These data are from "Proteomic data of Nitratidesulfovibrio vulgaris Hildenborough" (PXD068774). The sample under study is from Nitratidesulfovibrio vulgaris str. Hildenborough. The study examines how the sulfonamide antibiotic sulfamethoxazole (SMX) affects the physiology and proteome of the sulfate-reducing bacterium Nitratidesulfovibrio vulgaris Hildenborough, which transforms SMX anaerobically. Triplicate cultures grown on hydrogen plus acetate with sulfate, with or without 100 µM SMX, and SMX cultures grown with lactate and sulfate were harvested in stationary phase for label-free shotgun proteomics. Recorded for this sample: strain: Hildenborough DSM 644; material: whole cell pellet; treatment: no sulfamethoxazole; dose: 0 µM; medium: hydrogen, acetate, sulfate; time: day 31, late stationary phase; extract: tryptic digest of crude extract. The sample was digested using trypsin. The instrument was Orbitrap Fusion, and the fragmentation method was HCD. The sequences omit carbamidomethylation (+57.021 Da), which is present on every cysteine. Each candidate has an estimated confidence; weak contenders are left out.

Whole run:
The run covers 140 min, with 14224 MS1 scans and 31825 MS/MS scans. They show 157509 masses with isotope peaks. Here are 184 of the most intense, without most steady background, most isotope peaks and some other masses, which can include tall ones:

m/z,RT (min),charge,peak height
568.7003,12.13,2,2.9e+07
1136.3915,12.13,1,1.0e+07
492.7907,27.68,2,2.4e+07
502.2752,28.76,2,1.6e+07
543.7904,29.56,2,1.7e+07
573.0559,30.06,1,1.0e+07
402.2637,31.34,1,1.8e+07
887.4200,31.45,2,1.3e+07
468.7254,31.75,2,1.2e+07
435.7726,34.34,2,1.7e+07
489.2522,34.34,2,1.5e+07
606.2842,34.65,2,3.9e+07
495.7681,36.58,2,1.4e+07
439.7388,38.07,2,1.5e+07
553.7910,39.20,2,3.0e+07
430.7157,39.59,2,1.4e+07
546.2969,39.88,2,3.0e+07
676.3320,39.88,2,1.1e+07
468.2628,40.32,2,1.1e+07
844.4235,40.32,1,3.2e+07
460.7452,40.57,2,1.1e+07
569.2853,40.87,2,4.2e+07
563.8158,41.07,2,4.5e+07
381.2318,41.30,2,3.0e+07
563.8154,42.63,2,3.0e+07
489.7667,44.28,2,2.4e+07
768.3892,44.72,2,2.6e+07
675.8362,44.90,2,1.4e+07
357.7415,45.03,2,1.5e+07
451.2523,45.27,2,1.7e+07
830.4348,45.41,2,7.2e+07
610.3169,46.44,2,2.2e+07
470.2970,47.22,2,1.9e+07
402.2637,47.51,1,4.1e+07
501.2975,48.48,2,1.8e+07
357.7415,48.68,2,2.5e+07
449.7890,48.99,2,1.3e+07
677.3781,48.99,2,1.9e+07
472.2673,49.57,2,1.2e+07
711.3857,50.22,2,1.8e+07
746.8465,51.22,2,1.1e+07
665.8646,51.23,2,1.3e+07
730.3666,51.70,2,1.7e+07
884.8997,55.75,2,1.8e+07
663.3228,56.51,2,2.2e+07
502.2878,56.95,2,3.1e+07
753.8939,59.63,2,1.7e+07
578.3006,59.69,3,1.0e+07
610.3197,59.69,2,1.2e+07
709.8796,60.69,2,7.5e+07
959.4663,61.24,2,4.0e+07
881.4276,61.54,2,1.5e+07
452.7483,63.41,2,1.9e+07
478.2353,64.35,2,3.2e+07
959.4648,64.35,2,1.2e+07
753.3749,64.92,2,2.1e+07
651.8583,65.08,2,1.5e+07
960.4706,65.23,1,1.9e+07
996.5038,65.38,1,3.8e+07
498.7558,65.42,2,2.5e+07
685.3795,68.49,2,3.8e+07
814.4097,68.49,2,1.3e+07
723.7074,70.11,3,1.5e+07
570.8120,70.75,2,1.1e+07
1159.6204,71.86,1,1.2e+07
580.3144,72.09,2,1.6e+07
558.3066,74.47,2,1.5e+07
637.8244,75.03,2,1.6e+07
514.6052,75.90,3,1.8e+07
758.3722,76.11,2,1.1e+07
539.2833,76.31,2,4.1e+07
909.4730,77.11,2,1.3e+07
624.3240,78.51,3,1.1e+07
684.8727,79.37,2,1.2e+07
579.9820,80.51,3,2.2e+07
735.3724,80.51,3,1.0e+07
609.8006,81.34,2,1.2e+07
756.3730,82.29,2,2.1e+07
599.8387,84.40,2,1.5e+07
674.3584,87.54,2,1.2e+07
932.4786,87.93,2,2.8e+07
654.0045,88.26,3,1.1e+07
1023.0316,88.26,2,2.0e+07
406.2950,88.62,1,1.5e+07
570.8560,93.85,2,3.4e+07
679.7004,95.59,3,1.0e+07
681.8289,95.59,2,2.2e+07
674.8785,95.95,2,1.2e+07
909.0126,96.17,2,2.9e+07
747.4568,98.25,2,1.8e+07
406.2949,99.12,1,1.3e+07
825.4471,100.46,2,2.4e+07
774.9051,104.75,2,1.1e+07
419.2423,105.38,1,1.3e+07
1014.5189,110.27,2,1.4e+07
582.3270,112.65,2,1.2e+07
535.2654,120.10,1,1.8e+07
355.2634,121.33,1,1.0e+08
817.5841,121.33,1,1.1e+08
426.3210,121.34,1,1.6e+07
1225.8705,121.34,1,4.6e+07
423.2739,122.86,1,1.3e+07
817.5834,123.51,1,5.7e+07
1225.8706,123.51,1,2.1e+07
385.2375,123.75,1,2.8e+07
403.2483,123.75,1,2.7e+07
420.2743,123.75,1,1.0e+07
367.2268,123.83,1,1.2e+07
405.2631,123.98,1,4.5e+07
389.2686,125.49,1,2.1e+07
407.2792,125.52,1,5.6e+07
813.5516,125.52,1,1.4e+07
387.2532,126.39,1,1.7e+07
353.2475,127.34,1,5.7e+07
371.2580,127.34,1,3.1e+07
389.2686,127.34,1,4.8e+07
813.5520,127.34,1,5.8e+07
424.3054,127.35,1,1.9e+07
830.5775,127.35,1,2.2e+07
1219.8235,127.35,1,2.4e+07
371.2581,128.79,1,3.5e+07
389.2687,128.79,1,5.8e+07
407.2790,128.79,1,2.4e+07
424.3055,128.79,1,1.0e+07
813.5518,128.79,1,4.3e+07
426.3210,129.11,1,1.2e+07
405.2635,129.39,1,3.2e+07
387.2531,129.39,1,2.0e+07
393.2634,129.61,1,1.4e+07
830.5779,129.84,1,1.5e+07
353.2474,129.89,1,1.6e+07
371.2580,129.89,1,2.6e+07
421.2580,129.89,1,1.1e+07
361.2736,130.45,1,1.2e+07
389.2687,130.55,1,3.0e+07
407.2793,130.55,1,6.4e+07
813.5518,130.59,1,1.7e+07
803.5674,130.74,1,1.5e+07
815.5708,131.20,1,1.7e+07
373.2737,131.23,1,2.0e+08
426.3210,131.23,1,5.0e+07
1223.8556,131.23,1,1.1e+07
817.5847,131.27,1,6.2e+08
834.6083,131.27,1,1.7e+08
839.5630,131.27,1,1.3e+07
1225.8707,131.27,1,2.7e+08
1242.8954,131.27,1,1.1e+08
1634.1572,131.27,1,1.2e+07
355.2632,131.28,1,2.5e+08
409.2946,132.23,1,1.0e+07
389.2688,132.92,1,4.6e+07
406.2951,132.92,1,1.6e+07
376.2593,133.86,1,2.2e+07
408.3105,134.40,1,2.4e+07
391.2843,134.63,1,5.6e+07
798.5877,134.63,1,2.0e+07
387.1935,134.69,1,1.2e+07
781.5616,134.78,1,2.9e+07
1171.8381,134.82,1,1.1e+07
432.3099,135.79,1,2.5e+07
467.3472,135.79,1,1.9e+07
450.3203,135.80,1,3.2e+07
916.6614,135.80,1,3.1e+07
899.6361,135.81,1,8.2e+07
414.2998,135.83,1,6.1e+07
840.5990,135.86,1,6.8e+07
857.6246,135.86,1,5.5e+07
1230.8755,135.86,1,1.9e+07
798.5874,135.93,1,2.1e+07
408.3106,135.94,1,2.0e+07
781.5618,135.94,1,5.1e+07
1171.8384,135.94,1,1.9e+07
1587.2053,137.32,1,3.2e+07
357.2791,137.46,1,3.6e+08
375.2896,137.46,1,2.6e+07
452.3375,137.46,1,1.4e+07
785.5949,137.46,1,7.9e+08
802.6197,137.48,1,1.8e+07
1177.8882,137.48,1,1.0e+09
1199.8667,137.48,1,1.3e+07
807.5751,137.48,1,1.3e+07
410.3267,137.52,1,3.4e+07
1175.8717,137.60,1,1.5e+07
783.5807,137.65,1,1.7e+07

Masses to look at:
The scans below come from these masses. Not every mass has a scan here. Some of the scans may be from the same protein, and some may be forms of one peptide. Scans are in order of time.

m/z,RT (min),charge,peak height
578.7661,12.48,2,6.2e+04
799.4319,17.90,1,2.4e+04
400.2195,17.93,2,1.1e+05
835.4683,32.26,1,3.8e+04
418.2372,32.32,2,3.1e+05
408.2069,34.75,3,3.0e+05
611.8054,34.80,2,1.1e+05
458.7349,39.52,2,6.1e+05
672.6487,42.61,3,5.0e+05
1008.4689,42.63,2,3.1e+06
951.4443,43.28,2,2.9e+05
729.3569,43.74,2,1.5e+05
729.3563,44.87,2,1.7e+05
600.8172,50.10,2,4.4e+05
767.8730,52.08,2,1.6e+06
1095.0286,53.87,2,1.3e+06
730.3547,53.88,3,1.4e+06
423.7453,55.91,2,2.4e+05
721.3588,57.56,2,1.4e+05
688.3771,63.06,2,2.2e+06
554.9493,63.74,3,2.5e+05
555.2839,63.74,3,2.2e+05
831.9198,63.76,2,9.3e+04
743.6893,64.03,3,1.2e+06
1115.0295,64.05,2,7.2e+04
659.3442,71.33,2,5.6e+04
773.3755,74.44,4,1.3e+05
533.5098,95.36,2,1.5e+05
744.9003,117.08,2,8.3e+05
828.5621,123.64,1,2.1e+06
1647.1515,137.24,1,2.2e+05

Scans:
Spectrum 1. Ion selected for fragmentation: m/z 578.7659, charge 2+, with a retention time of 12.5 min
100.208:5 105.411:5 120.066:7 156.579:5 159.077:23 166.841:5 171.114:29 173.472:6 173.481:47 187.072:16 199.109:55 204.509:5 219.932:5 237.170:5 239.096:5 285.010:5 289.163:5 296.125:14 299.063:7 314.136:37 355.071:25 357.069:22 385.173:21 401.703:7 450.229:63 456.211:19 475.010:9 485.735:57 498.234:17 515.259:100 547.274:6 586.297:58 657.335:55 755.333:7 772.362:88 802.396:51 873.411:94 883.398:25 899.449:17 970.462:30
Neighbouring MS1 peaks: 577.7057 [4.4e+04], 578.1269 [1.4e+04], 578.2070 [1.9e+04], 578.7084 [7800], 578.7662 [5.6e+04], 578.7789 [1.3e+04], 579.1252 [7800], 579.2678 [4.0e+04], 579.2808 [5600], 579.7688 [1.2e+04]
Call: DAPTDAAPERN - secure
Marked peaks: a2 at 159.077, internal PT-CO at 171.114, b2 at 187.072, internal PT at 199.109, y2 at 289.163, internal PTD-H2O at 296.125, internal PTD at 314.136, b4 at 385.173, internal PTDAA at 456.211, y9 2+ at 485.735, y4-NH3 at 498.234, y4 at 515.259, y5 at 586.297, y6 at 657.335, y7-NH3 at 755.333, y7 at 772.362, y8 at 873.411, y9 at 970.462

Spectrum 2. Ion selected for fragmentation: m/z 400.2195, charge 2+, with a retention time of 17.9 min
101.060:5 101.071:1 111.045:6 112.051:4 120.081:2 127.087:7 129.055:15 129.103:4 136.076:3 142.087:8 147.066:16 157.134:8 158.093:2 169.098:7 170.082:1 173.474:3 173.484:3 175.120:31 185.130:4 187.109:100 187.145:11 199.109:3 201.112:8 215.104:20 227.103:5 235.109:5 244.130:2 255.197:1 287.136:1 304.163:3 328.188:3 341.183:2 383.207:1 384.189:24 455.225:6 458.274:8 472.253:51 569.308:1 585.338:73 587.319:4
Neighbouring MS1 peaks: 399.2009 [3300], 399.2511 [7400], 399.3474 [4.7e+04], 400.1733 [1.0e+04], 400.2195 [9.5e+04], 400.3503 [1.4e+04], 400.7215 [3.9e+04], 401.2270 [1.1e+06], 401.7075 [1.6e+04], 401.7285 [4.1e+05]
Call: DVIAPER - probable
Marked peaks: internal IA-CO at 157.134, y1-NH3 at 158.093, internal AP at 169.098, y1 at 175.120, internal IA at 185.130, a2 at 187.109, internal PE-CO at 199.109, b2 at 215.104, internal PE at 227.103, y2-NH3 at 287.136, y2 at 304.163, b3 at 328.188, y3-H2O at 383.207, y3-NH3 at 384.189, y4-NH3 at 455.225, y4 at 472.253, y5 at 585.338

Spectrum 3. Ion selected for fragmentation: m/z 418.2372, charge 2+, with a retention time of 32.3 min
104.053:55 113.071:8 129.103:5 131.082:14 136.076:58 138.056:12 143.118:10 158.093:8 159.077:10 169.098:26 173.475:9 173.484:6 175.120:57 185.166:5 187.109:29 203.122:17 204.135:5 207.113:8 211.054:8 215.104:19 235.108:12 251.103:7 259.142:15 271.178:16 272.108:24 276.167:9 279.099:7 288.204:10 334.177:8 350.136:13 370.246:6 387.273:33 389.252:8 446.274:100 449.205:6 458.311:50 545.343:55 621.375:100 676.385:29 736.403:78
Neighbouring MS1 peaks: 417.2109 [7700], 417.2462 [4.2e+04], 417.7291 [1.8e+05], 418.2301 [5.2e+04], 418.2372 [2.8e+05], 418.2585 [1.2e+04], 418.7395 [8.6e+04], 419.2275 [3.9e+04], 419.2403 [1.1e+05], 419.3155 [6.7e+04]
Call: VDYAVIR - secure
Marked peaks: imm Y at 136.076, y1-NH3 at 158.093, y1 at 175.120, a2 at 187.109, internal YA-CO at 207.113, b2 at 215.104, internal YA at 235.108, internal DY-CO at 251.103, y2-NH3 at 271.178, internal DY at 279.099, y2 at 288.204, internal YAV at 334.177, internal DYA at 350.136, y3-NH3 at 370.246, y3 at 387.273, b4 at 449.205, y4 at 458.311, y5 at 621.375, y6 at 736.403

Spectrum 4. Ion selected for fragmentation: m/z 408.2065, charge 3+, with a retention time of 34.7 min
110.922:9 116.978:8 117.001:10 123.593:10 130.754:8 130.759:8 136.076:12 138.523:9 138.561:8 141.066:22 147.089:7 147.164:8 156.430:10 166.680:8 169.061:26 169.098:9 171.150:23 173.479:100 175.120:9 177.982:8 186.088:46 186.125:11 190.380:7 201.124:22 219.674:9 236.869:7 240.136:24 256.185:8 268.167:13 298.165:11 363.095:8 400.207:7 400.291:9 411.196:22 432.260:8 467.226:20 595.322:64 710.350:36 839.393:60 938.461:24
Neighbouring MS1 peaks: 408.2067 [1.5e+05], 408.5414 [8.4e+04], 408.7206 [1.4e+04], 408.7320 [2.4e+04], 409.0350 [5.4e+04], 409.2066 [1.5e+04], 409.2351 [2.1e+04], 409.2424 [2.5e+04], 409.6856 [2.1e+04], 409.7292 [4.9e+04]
Call: ANVVEDYREK - secure
Marked peaks: imm Y at 136.076, b2-NH3 at 169.061, b2 at 186.088, y4 2+ at 298.165, y6-H2O 2+ at 411.196, y3 at 432.260, y4 at 595.322, y5 at 710.350, y6 at 839.393, y7 at 938.461

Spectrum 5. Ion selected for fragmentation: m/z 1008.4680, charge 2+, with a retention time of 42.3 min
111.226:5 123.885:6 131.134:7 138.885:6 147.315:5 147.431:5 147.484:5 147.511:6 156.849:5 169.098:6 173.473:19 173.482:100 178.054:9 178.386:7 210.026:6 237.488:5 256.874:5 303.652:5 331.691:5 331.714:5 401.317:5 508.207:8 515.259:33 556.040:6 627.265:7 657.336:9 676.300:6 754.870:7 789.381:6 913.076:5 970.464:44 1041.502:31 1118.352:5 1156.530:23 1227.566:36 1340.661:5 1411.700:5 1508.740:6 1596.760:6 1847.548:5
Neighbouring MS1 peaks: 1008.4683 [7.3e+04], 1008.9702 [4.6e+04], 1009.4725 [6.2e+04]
Relative to scan 1, this peptide measures about 859.40 Da heavier. The peaks in common include that scan's y4, y6 and y9.
Call: FTGDSPALADAPTDAAPERN - probable
Marked peaks: internal PA at 169.098, b5 at 508.207, y4 at 515.259, y6 at 657.336, b7 at 676.300, y15 2+ at 754.870, b8 at 789.381, y9 at 970.464, y10 at 1041.502, y11 at 1156.530, y12 at 1227.566, y13 at 1340.661, y14 at 1411.700, y15 at 1508.740

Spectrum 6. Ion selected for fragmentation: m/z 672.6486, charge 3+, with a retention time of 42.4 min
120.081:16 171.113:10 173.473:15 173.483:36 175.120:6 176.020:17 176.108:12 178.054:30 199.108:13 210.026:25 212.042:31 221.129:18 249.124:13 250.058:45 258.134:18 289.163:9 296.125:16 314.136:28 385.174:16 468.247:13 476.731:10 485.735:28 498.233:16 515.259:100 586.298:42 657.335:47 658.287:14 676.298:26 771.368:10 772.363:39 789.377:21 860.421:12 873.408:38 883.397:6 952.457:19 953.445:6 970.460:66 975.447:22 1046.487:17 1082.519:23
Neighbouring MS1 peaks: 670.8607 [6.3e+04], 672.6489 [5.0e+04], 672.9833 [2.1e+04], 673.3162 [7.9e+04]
The same neutral mass as scan 5, in a different charge state and at about the same time. Shared peaks include scan 5's b7, b8, y4, y6 and y9.
Call: FTGDSPALADAPTDAAPERN - secure
Marked peaks: imm F at 120.081, internal PT-CO at 171.113, internal PT at 199.108, a2 at 221.129, b2 at 249.124, y4 2+ at 258.134, y2 at 289.163, internal PTD-H2O at 296.125, internal PTD at 314.136, internal DAPT at 385.174, internal PALAD at 468.247, y9-H2O 2+ at 476.731, y9 2+ at 485.735, y4-NH3 at 498.233, y4 at 515.259, y5 at 586.298, y6 at 657.335, b7-H2O at 658.287, b7 at 676.298, b8-H2O at 771.368, y7 at 772.363, b8 at 789.377, b9 at 860.421, y8 at 873.408, y9-H2O at 952.457, y9-NH3 at 953.445, y9 at 970.460, b10 at 975.447, b11 at 1046.487

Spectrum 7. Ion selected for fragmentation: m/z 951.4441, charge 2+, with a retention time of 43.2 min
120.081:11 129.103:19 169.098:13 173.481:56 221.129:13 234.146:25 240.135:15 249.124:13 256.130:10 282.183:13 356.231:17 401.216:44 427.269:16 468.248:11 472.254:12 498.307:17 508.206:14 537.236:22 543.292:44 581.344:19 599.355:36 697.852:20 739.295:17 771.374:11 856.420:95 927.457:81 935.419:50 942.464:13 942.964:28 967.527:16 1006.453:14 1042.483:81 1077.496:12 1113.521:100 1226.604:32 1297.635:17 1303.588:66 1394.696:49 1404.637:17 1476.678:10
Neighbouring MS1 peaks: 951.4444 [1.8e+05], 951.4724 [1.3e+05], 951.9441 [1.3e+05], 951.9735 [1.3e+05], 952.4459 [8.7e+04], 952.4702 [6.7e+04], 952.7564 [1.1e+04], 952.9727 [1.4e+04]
Compared with scan 5, the neutral mass is about 114.05 Da lighter. Shared peaks include that scan's b5. Shifted by that mass: that scan's y4 to 401.216 (y3 here), y6 to 543.292 (y5 here), y9 to 856.420 (y8 here), y10 to 927.457 (y9 here), y11 to 1042.483 (y10 here).
Call: FTGDSPALADAPTDAAPER - secure
Marked peaks: imm F at 120.081, internal PA at 169.098, a2 at 221.129, internal AAP at 240.135, b2 at 249.124, internal SPA at 256.130, internal PAL at 282.183, y3 at 401.216, internal PALAD at 468.248, y4 at 472.254, b5 at 508.206, y5 at 543.292, y14 2+ at 697.852, b8-H2O at 771.374, y8 at 856.420, y9 at 927.457, y10 at 1042.483, y11 at 1113.521, y12 at 1226.604, y13 at 1297.635, y14 at 1394.696
Probably mixed in: KQVAATPEAAPVSDMGDSK [z=2] - y2 at 234.146, b3 at 356.231, b4 at 427.269, b5 at 498.307, y5 at 537.236, b6 at 599.355, y7 at 739.295, y9 at 935.419, b10 at 967.527, y10 at 1006.453, y11 at 1077.496, y13 at 1303.588, y14 at 1404.637

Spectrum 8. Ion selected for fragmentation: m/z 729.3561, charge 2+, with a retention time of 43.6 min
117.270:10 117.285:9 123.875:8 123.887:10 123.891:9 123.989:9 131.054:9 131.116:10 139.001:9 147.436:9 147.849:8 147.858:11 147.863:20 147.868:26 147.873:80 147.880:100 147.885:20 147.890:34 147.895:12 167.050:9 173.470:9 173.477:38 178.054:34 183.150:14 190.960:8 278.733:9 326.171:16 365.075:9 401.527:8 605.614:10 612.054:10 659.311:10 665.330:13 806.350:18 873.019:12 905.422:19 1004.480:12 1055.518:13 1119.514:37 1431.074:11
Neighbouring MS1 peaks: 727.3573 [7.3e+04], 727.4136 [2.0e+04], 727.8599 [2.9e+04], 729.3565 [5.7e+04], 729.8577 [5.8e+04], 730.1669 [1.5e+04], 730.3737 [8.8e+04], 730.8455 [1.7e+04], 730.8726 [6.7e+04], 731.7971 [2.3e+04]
Call: GAPLDVVM(+15.99)SPGAGDR - probable
Marked peaks: y7 at 659.311, y13 2+ at 665.330, y8 at 806.350, y9 at 905.422, y10 at 1004.480, y11-CH4SO at 1055.518, y11 at 1119.514

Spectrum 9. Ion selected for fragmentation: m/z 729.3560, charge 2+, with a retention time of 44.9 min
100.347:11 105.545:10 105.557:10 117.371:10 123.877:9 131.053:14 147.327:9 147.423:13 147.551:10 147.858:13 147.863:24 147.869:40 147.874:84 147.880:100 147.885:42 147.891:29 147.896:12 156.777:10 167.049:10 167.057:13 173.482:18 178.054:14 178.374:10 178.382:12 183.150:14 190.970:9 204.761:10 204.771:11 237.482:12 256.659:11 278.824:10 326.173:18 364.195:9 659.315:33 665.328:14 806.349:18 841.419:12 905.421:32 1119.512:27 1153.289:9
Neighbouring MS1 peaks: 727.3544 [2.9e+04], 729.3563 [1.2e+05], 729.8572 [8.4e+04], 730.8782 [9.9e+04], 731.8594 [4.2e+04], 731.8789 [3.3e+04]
The same precursor as scan 8. Recurring here: that scan's y7, y8, y9, y11 and y13 2+.
Call: GAPLDVVM(+15.99)SPGAGDR - probable
Marked peaks: y7 at 659.315, y13 2+ at 665.328, y8 at 806.349, y9-CH4SO at 841.419, y9 at 905.421, y11 at 1119.512

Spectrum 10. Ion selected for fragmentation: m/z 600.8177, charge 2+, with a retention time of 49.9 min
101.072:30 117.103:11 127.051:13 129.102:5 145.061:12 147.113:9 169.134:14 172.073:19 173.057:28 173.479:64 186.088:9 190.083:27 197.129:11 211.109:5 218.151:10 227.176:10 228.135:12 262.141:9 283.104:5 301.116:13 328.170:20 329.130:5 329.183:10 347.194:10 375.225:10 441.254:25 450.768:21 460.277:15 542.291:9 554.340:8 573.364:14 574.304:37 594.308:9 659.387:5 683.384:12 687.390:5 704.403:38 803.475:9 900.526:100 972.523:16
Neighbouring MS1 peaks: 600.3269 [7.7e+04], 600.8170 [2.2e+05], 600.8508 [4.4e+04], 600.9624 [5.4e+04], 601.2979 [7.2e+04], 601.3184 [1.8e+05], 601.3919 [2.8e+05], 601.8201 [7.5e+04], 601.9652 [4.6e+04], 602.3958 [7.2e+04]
Call: DGQPVMLIEAK - secure
Marked peaks: imm Q at 101.072, y1-H2O at 129.102, a2 at 145.061, y1 at 147.113, internal PV-CO at 169.134, b2 at 173.057, internal GQ at 186.088, internal PV at 197.129, y2 at 218.151, internal LI at 227.176, b3-H2O at 283.104, b3 at 301.116, internal PVM at 328.170, y3-H2O at 329.183, y3 at 347.194, internal PVML at 441.254, y8 2+ at 450.768, y4 at 460.277, internal PVMLI at 554.340, y5 at 573.364, internal PVMLIE at 683.384, y6 at 704.403, y7 at 803.475, y8 at 900.526

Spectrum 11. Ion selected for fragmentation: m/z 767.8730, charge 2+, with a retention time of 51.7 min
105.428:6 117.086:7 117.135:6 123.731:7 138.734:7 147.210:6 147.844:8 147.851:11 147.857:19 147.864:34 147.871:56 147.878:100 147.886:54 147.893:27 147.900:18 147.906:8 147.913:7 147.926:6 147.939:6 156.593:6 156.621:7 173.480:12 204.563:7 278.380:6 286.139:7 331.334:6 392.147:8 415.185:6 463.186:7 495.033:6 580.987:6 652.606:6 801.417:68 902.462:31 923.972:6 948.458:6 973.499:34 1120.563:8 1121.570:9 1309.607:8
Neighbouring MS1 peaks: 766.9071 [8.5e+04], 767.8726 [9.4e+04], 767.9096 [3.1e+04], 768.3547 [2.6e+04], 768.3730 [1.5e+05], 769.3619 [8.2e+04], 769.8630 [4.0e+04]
Call: VADEFATPSDDLVR - probable
Marked peaks: b3 at 286.139, internal DEF at 392.147, b4 at 415.185, internal ADEF at 463.186, y7 at 801.417, y8 at 902.462, y9 at 973.499, y10 at 1120.563, y10 isotope at 1121.570

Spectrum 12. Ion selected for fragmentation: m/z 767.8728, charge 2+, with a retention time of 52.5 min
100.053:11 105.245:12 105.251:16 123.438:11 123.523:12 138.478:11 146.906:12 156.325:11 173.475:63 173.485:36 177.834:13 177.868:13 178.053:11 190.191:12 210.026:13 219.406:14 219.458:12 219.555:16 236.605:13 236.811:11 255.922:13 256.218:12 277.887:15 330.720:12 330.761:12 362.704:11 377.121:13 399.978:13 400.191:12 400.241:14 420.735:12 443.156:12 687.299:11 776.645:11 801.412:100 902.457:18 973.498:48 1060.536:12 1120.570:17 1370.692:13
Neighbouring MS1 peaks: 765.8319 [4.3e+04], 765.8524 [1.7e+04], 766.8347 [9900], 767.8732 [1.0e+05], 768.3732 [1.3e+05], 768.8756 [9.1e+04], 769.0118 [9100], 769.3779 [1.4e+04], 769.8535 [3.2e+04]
Same precursor as scan 11. Recurring here: that scan's y7, y8, y9 and y10.
Call: VADEFATPSDDLVR - probable
Marked peaks: y7 at 801.412, y8 at 902.457, y9 at 973.498, y10 at 1120.570

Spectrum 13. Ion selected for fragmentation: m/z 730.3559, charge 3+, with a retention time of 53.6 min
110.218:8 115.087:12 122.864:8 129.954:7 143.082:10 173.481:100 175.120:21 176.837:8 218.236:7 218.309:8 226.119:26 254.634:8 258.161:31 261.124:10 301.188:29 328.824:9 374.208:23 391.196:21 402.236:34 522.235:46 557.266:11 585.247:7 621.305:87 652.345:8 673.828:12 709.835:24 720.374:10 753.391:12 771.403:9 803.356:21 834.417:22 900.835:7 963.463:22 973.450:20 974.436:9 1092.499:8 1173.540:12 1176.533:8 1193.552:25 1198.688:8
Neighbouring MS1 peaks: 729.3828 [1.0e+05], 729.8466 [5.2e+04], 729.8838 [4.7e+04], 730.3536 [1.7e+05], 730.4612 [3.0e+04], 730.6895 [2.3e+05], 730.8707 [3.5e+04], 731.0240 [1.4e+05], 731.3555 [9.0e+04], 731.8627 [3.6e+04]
Call: AAGQGATLTPQTEENVVMSER - secure
Marked peaks: a2 at 115.087, b2 at 143.082, y1 at 175.120, internal PQ at 226.119, y3 at 391.196, y4 at 522.235, b7 at 557.266, y5 at 621.305, b8-H2O at 652.345, y12 2+ at 709.835, y6 at 720.374, b9-H2O at 753.391, b9 at 771.403, y7 at 834.417, y8 at 963.463, y9 at 1092.499, y10-NH3 at 1176.533, y10 at 1193.552
Probably mixed in: IPYINEACPTPGK [z=2] - y3 at 301.188, b3 at 374.208, y4 at 402.236, y9 at 973.450

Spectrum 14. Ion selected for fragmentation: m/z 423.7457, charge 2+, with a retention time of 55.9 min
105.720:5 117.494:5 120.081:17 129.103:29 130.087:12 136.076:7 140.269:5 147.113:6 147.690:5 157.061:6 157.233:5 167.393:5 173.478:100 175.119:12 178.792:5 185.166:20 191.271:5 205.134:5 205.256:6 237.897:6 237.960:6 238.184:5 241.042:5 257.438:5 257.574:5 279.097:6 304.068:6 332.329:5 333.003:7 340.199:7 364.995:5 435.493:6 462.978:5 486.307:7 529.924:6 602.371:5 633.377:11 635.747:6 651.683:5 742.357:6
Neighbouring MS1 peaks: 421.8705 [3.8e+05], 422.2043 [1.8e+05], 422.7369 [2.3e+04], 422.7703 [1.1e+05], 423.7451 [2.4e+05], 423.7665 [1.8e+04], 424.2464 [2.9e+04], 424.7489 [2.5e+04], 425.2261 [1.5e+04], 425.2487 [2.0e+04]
Call: no confident match

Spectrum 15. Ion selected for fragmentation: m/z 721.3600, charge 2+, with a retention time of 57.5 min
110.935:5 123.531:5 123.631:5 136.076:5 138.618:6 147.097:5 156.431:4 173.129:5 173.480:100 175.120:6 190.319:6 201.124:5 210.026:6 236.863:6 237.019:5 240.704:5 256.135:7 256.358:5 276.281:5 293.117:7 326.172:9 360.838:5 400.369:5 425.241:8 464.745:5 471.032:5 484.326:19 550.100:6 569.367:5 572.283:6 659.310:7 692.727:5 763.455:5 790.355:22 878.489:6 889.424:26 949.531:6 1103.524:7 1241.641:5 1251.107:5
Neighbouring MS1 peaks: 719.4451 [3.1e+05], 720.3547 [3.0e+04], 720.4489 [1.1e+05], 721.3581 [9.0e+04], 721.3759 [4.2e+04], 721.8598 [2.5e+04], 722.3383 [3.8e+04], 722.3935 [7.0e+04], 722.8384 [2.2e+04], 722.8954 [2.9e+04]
Relative to scan 9, this peptide measures about 15.99 Da lighter. Recurring here: that scan's y7. Shifted by that mass: that scan's y8 to 790.355, y9 to 889.424, y11 to 1103.524.
Call: GAPLDVVMSPGAGDR - probable
Marked peaks: y1 at 175.120, internal PLD at 326.172, internal PLDV at 425.241, y6 at 572.283, y7 at 659.310, y8 at 790.355, y9 at 889.424, y11 at 1103.524
Probably mixed in: SLYEADAAHPIVR [z=2] - b2 at 201.124, y4 at 484.326, y8 at 878.489, y9 at 949.531, y11 at 1241.641

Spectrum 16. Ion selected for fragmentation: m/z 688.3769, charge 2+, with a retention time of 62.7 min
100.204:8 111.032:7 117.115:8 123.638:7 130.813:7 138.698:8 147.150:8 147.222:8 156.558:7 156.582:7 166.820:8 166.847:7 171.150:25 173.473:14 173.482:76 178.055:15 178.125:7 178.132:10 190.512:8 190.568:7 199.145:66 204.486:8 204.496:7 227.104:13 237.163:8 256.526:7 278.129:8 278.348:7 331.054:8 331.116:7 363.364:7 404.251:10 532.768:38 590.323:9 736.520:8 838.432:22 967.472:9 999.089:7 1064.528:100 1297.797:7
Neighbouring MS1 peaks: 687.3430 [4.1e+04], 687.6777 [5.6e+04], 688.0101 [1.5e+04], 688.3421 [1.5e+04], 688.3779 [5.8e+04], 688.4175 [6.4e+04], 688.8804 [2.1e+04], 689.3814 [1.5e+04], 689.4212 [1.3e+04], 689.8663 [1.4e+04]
Call: VVIPEFTADVGTK - secure
Marked peaks: a2 at 171.150, b2 at 199.145, internal PE at 227.104, y4 at 404.251, y10 2+ at 532.768, y8 at 838.432, y9 at 967.472, y10 at 1064.528

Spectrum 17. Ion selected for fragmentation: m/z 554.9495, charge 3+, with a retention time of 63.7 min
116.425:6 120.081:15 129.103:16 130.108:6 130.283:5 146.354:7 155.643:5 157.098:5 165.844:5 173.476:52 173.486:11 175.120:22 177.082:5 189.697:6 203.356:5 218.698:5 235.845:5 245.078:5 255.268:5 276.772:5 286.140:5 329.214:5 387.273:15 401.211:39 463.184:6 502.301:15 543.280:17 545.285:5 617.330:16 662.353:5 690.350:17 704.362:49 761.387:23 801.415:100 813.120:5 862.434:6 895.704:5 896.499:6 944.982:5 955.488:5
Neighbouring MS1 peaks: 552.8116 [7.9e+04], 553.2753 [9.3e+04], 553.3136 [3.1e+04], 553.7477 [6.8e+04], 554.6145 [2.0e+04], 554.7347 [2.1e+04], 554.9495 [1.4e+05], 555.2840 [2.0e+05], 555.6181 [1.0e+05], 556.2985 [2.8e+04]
Call: KVADEFATPSDDLVR - secure
Marked peaks: imm F at 120.081, y1 at 175.120, internal DE at 245.078, internal VAD at 286.140, y3 at 387.273, y7 2+ at 401.211, internal ADEF at 463.184, y4 at 502.301, b5 at 543.280, y5 at 617.330, a6 at 662.353, b6 at 690.350, y6 at 704.362, b7 at 761.387, y7 at 801.415, b8 at 862.434, y9-H2O at 955.488

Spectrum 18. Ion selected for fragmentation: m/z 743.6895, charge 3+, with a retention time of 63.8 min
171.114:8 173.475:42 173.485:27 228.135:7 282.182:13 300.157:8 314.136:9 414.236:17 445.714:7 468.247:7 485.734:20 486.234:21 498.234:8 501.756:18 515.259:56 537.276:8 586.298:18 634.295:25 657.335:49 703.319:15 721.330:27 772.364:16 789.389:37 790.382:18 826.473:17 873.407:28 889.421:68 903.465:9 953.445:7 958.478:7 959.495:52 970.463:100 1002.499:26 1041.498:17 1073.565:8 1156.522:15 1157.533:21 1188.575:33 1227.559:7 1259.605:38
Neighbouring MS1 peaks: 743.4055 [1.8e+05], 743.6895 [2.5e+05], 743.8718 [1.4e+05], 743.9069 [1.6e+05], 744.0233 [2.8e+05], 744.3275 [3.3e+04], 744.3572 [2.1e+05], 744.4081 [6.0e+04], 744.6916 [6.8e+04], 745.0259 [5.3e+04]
Against scan 6, this peptide measures about 213.12 Da heavier. Recurring here: that scan's y4, y5, y6, y7, y8, y9 and y9 2+. Moved by the same mass: scan 6's b7 to 889.421 (b9 here), b8 to 1002.499 (b10 here), b10 to 1188.575 (b12 here), b11 to 1259.605 (b13 here).
Call: GRFTGDSPALADAPTDAAPERN - secure
Marked peaks: internal PAL at 282.182, internal LAD at 300.157, internal PTD at 314.136, internal PALAD at 468.247, y9 2+ at 485.734, y9 2+ isotope at 486.234, y4-NH3 at 498.234, b10 2+ at 501.756, y4 at 515.259, b11 2+ at 537.276, y5 at 586.298, b6 at 634.295, y6 at 657.335, b7-H2O at 703.319, b7 at 721.330, y7 at 772.364, y16-H2O 2+ at 789.389, y8 at 873.407, b9 at 889.421, y9-NH3 at 953.445, y9 at 970.463, b10 at 1002.499, y10 at 1041.498, y11 at 1156.522, y11 isotope at 1157.533, b12 at 1188.575, y12 at 1227.559, b13 at 1259.605

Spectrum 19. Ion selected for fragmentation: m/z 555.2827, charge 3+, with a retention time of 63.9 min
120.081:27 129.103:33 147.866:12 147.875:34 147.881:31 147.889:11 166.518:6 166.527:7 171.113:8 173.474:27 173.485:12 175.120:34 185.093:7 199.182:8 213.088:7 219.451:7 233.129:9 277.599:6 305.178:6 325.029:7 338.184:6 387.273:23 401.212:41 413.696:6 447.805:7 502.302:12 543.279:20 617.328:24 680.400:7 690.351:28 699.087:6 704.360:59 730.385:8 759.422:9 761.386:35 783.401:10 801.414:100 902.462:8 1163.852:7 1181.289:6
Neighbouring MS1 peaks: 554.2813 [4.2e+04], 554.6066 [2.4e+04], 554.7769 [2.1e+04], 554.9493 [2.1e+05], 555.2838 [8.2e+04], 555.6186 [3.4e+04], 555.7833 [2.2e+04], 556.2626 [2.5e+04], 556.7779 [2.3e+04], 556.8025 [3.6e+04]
Call: KVADEFATPSDDLVR selected as M+1 - secure
Marked peaks: imm F at 120.081, internal VA at 171.113, y1 at 175.120, internal PS at 185.093, y3 at 387.273, y7 2+ at 401.212, y4 at 502.302, b5 at 543.279, y5 at 617.328, b6 at 690.351, y6 at 704.360, b7 at 761.386, y7-H2O at 783.401, y7 at 801.414, y8 at 902.462

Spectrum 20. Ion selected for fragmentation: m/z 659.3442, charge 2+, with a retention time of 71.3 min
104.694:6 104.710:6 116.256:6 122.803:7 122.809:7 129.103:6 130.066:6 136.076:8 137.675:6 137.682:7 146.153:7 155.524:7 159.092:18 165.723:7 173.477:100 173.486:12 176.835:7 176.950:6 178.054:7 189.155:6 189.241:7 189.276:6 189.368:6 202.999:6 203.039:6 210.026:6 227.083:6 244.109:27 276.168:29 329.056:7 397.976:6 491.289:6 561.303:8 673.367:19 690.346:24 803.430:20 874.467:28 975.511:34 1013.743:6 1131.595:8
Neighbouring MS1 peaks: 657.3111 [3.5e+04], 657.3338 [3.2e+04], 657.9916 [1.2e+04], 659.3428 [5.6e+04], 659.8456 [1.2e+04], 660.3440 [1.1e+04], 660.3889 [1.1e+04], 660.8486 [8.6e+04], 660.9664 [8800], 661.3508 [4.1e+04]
Call: WGVTALEAVDTR - secure
Marked peaks: imm W at 159.092, b2 at 244.109, y2 at 276.168, y5 at 561.303, y6 at 690.346, y7 at 803.430, y8 at 874.467, y9 at 975.511

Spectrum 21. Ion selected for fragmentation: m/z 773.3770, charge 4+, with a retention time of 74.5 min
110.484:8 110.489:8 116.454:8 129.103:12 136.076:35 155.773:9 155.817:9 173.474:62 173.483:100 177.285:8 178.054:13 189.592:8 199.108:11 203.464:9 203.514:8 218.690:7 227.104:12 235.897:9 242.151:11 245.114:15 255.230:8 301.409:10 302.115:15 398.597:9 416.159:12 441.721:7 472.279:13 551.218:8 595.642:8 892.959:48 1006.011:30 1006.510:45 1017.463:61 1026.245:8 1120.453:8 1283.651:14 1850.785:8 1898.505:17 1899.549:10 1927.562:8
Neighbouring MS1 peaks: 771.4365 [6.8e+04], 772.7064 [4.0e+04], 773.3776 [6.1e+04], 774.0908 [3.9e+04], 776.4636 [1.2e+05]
Call: LQTAMQGN(+0.98)AYPEPFEKPEEEQAKPVEK selected as M+1 - uncertain or LQTAMQ(+0.98)GNAYPEPFEKPEEEQAKPVEK selected as M+1 - outside chance
Marked peaks, assuming the first: y1-H2O at 129.103, imm Y at 136.076, b2 at 242.151, y4 at 472.279, y15 3+ at 595.642, y15 2+ at 892.959, y17 2+ at 1006.011, y17 2+ isotope at 1006.510, y11 at 1283.651

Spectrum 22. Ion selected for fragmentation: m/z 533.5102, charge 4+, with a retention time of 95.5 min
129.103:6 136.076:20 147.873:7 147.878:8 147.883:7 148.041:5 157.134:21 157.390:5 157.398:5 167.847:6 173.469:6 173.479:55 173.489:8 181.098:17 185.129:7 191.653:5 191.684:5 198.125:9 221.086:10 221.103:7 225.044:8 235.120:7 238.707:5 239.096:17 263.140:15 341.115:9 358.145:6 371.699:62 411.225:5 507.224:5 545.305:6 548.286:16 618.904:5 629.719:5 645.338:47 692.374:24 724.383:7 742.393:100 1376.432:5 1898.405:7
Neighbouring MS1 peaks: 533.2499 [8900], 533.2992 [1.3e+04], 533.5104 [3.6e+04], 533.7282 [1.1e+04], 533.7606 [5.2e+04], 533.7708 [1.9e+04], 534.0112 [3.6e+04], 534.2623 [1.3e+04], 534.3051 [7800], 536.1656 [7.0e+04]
Call: no peptide assigned

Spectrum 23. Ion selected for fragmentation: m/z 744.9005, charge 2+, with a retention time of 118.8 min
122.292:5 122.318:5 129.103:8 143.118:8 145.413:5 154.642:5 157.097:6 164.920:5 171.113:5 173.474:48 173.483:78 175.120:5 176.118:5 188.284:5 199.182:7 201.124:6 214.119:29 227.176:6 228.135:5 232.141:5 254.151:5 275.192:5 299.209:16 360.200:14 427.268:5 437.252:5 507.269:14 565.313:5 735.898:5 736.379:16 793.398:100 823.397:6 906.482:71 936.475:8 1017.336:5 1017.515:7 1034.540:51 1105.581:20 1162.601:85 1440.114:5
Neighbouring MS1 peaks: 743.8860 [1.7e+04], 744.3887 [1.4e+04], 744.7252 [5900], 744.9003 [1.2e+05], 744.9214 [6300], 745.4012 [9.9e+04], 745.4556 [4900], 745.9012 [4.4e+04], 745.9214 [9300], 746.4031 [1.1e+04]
Call: GVGLGAQLGTQFGAGR - secure
Marked peaks: a2 at 129.103, internal GL-CO at 143.118, b2 at 157.097, internal GL at 171.113, y1 at 175.120, b3 at 214.119, internal GLG at 228.135, y2 at 232.141, y4 at 360.200, b6-H2O at 437.252, y5 at 507.269, b7-H2O at 565.313, prec-H2O 2+ at 735.898, y7 at 736.379, y8 at 793.398, y9 at 906.482, y10-NH3 at 1017.515, y10 at 1034.540, y11 at 1105.581, y12 at 1162.601

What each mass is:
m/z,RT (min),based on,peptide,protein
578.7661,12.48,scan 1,DAPTDAAPERN,Uncharacterized protein (Q72A92)
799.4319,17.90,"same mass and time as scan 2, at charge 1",DVIAPER,Restriction endonuclease type I HsdR N-terminal domain-containing protein (Q727L8)
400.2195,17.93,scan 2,DVIAPER,Restriction endonuclease type I HsdR N-terminal domain-containing protein (Q727L8)
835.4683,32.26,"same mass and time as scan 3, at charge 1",VDYAVIR,Restriction endonuclease type I HsdR N-terminal domain-containing protein (Q727L8)
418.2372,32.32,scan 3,VDYAVIR,Restriction endonuclease type I HsdR N-terminal domain-containing protein (Q727L8)
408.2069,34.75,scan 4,ANVVEDYREK,Restriction endonuclease type I HsdR N-terminal domain-containing protein (Q727L8)
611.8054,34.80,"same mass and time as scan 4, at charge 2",ANVVEDYREK,Restriction endonuclease type I HsdR N-terminal domain-containing protein (Q727L8)
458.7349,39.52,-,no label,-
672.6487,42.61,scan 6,FTGDSPALADAPTDAAPERN,Uncharacterized protein (Q72A92)
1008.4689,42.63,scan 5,FTGDSPALADAPTDAAPERN,Uncharacterized protein (Q72A92)
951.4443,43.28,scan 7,FTGDSPALADAPTDAAPER,Uncharacterized protein (Q72A92)
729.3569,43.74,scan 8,GAPLDVVM(+15.99)SPGAGDR,Uncharacterized protein (Q72A92)
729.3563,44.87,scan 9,GAPLDVVM(+15.99)SPGAGDR,Uncharacterized protein (Q72A92)
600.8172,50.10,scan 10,DGQPVMLIEAK,Restriction endonuclease type I HsdR N-terminal domain-containing protein (Q727L8)
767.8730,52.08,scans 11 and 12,VADEFATPSDDLVR,Restriction endonuclease type I HsdR N-terminal domain-containing protein (Q727L8)
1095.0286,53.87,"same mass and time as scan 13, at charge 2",AAGQGATLTPQTEENVVMSER,Uncharacterized protein (Q72A92)
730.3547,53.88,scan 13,AAGQGATLTPQTEENVVMSER,Uncharacterized protein (Q72A92)
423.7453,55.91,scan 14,no label,-
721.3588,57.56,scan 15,GAPLDVVMSPGAGDR,Uncharacterized protein (Q72A92)
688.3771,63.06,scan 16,VVIPEFTADVGTK,Restriction endonuclease type I HsdR N-terminal domain-containing protein (Q727L8)
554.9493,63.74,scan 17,KVADEFATPSDDLVR,Restriction endonuclease type I HsdR N-terminal domain-containing protein (Q727L8)
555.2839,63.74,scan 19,KVADEFATPSDDLVR selected as M+1,Restriction endonuclease type I HsdR N-terminal domain-containing protein (Q727L8)
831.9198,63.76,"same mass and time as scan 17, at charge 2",KVADEFATPSDDLVR,Restriction endonuclease type I HsdR N-terminal domain-containing protein (Q727L8)
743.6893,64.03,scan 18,GRFTGDSPALADAPTDAAPERN,Uncharacterized protein (Q72A92)
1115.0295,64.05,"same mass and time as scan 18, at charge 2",GRFTGDSPALADAPTDAAPERN,Uncharacterized protein (Q72A92)
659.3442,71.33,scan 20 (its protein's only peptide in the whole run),WGVTALEAVDTR,"VacJ lipoprotein, putative (Q726F0) (rests on one peptide)"
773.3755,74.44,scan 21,LQTAMQGN(+0.98)AYPEPFEKPEEEQAKPVEK selected as M+1 (only a guess),"Restriction endonuclease type I HsdR N-terminal domain-containing protein (Q727L8), if the peptide is right"
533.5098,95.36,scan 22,no label,-
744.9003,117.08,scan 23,GVGLGAQLGTQFGAGR,Uncharacterized protein (Q72A92)
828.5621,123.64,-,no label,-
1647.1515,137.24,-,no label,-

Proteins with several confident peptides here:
- Scans 1, 5, 6, 7, 8, 9, 13, 15, 18 and 23: 7 peptides of Uncharacterized protein (DVU_2105, Q72A92). These scans cover residues 57-72, 77-112 and 149-170 of its 170 residues.
- Scans 2, 3, 4, 10, 11, 12, 16, 17 and 19: 7 peptides of Restriction endonuclease type I HsdR N-terminal domain-containing protein (DVU_2837, Q727L8). These scans cover residues 48-60, 65-82, 179-193, 206-215 and 279-285 of its 357 residues. Scan 21 may belong here too.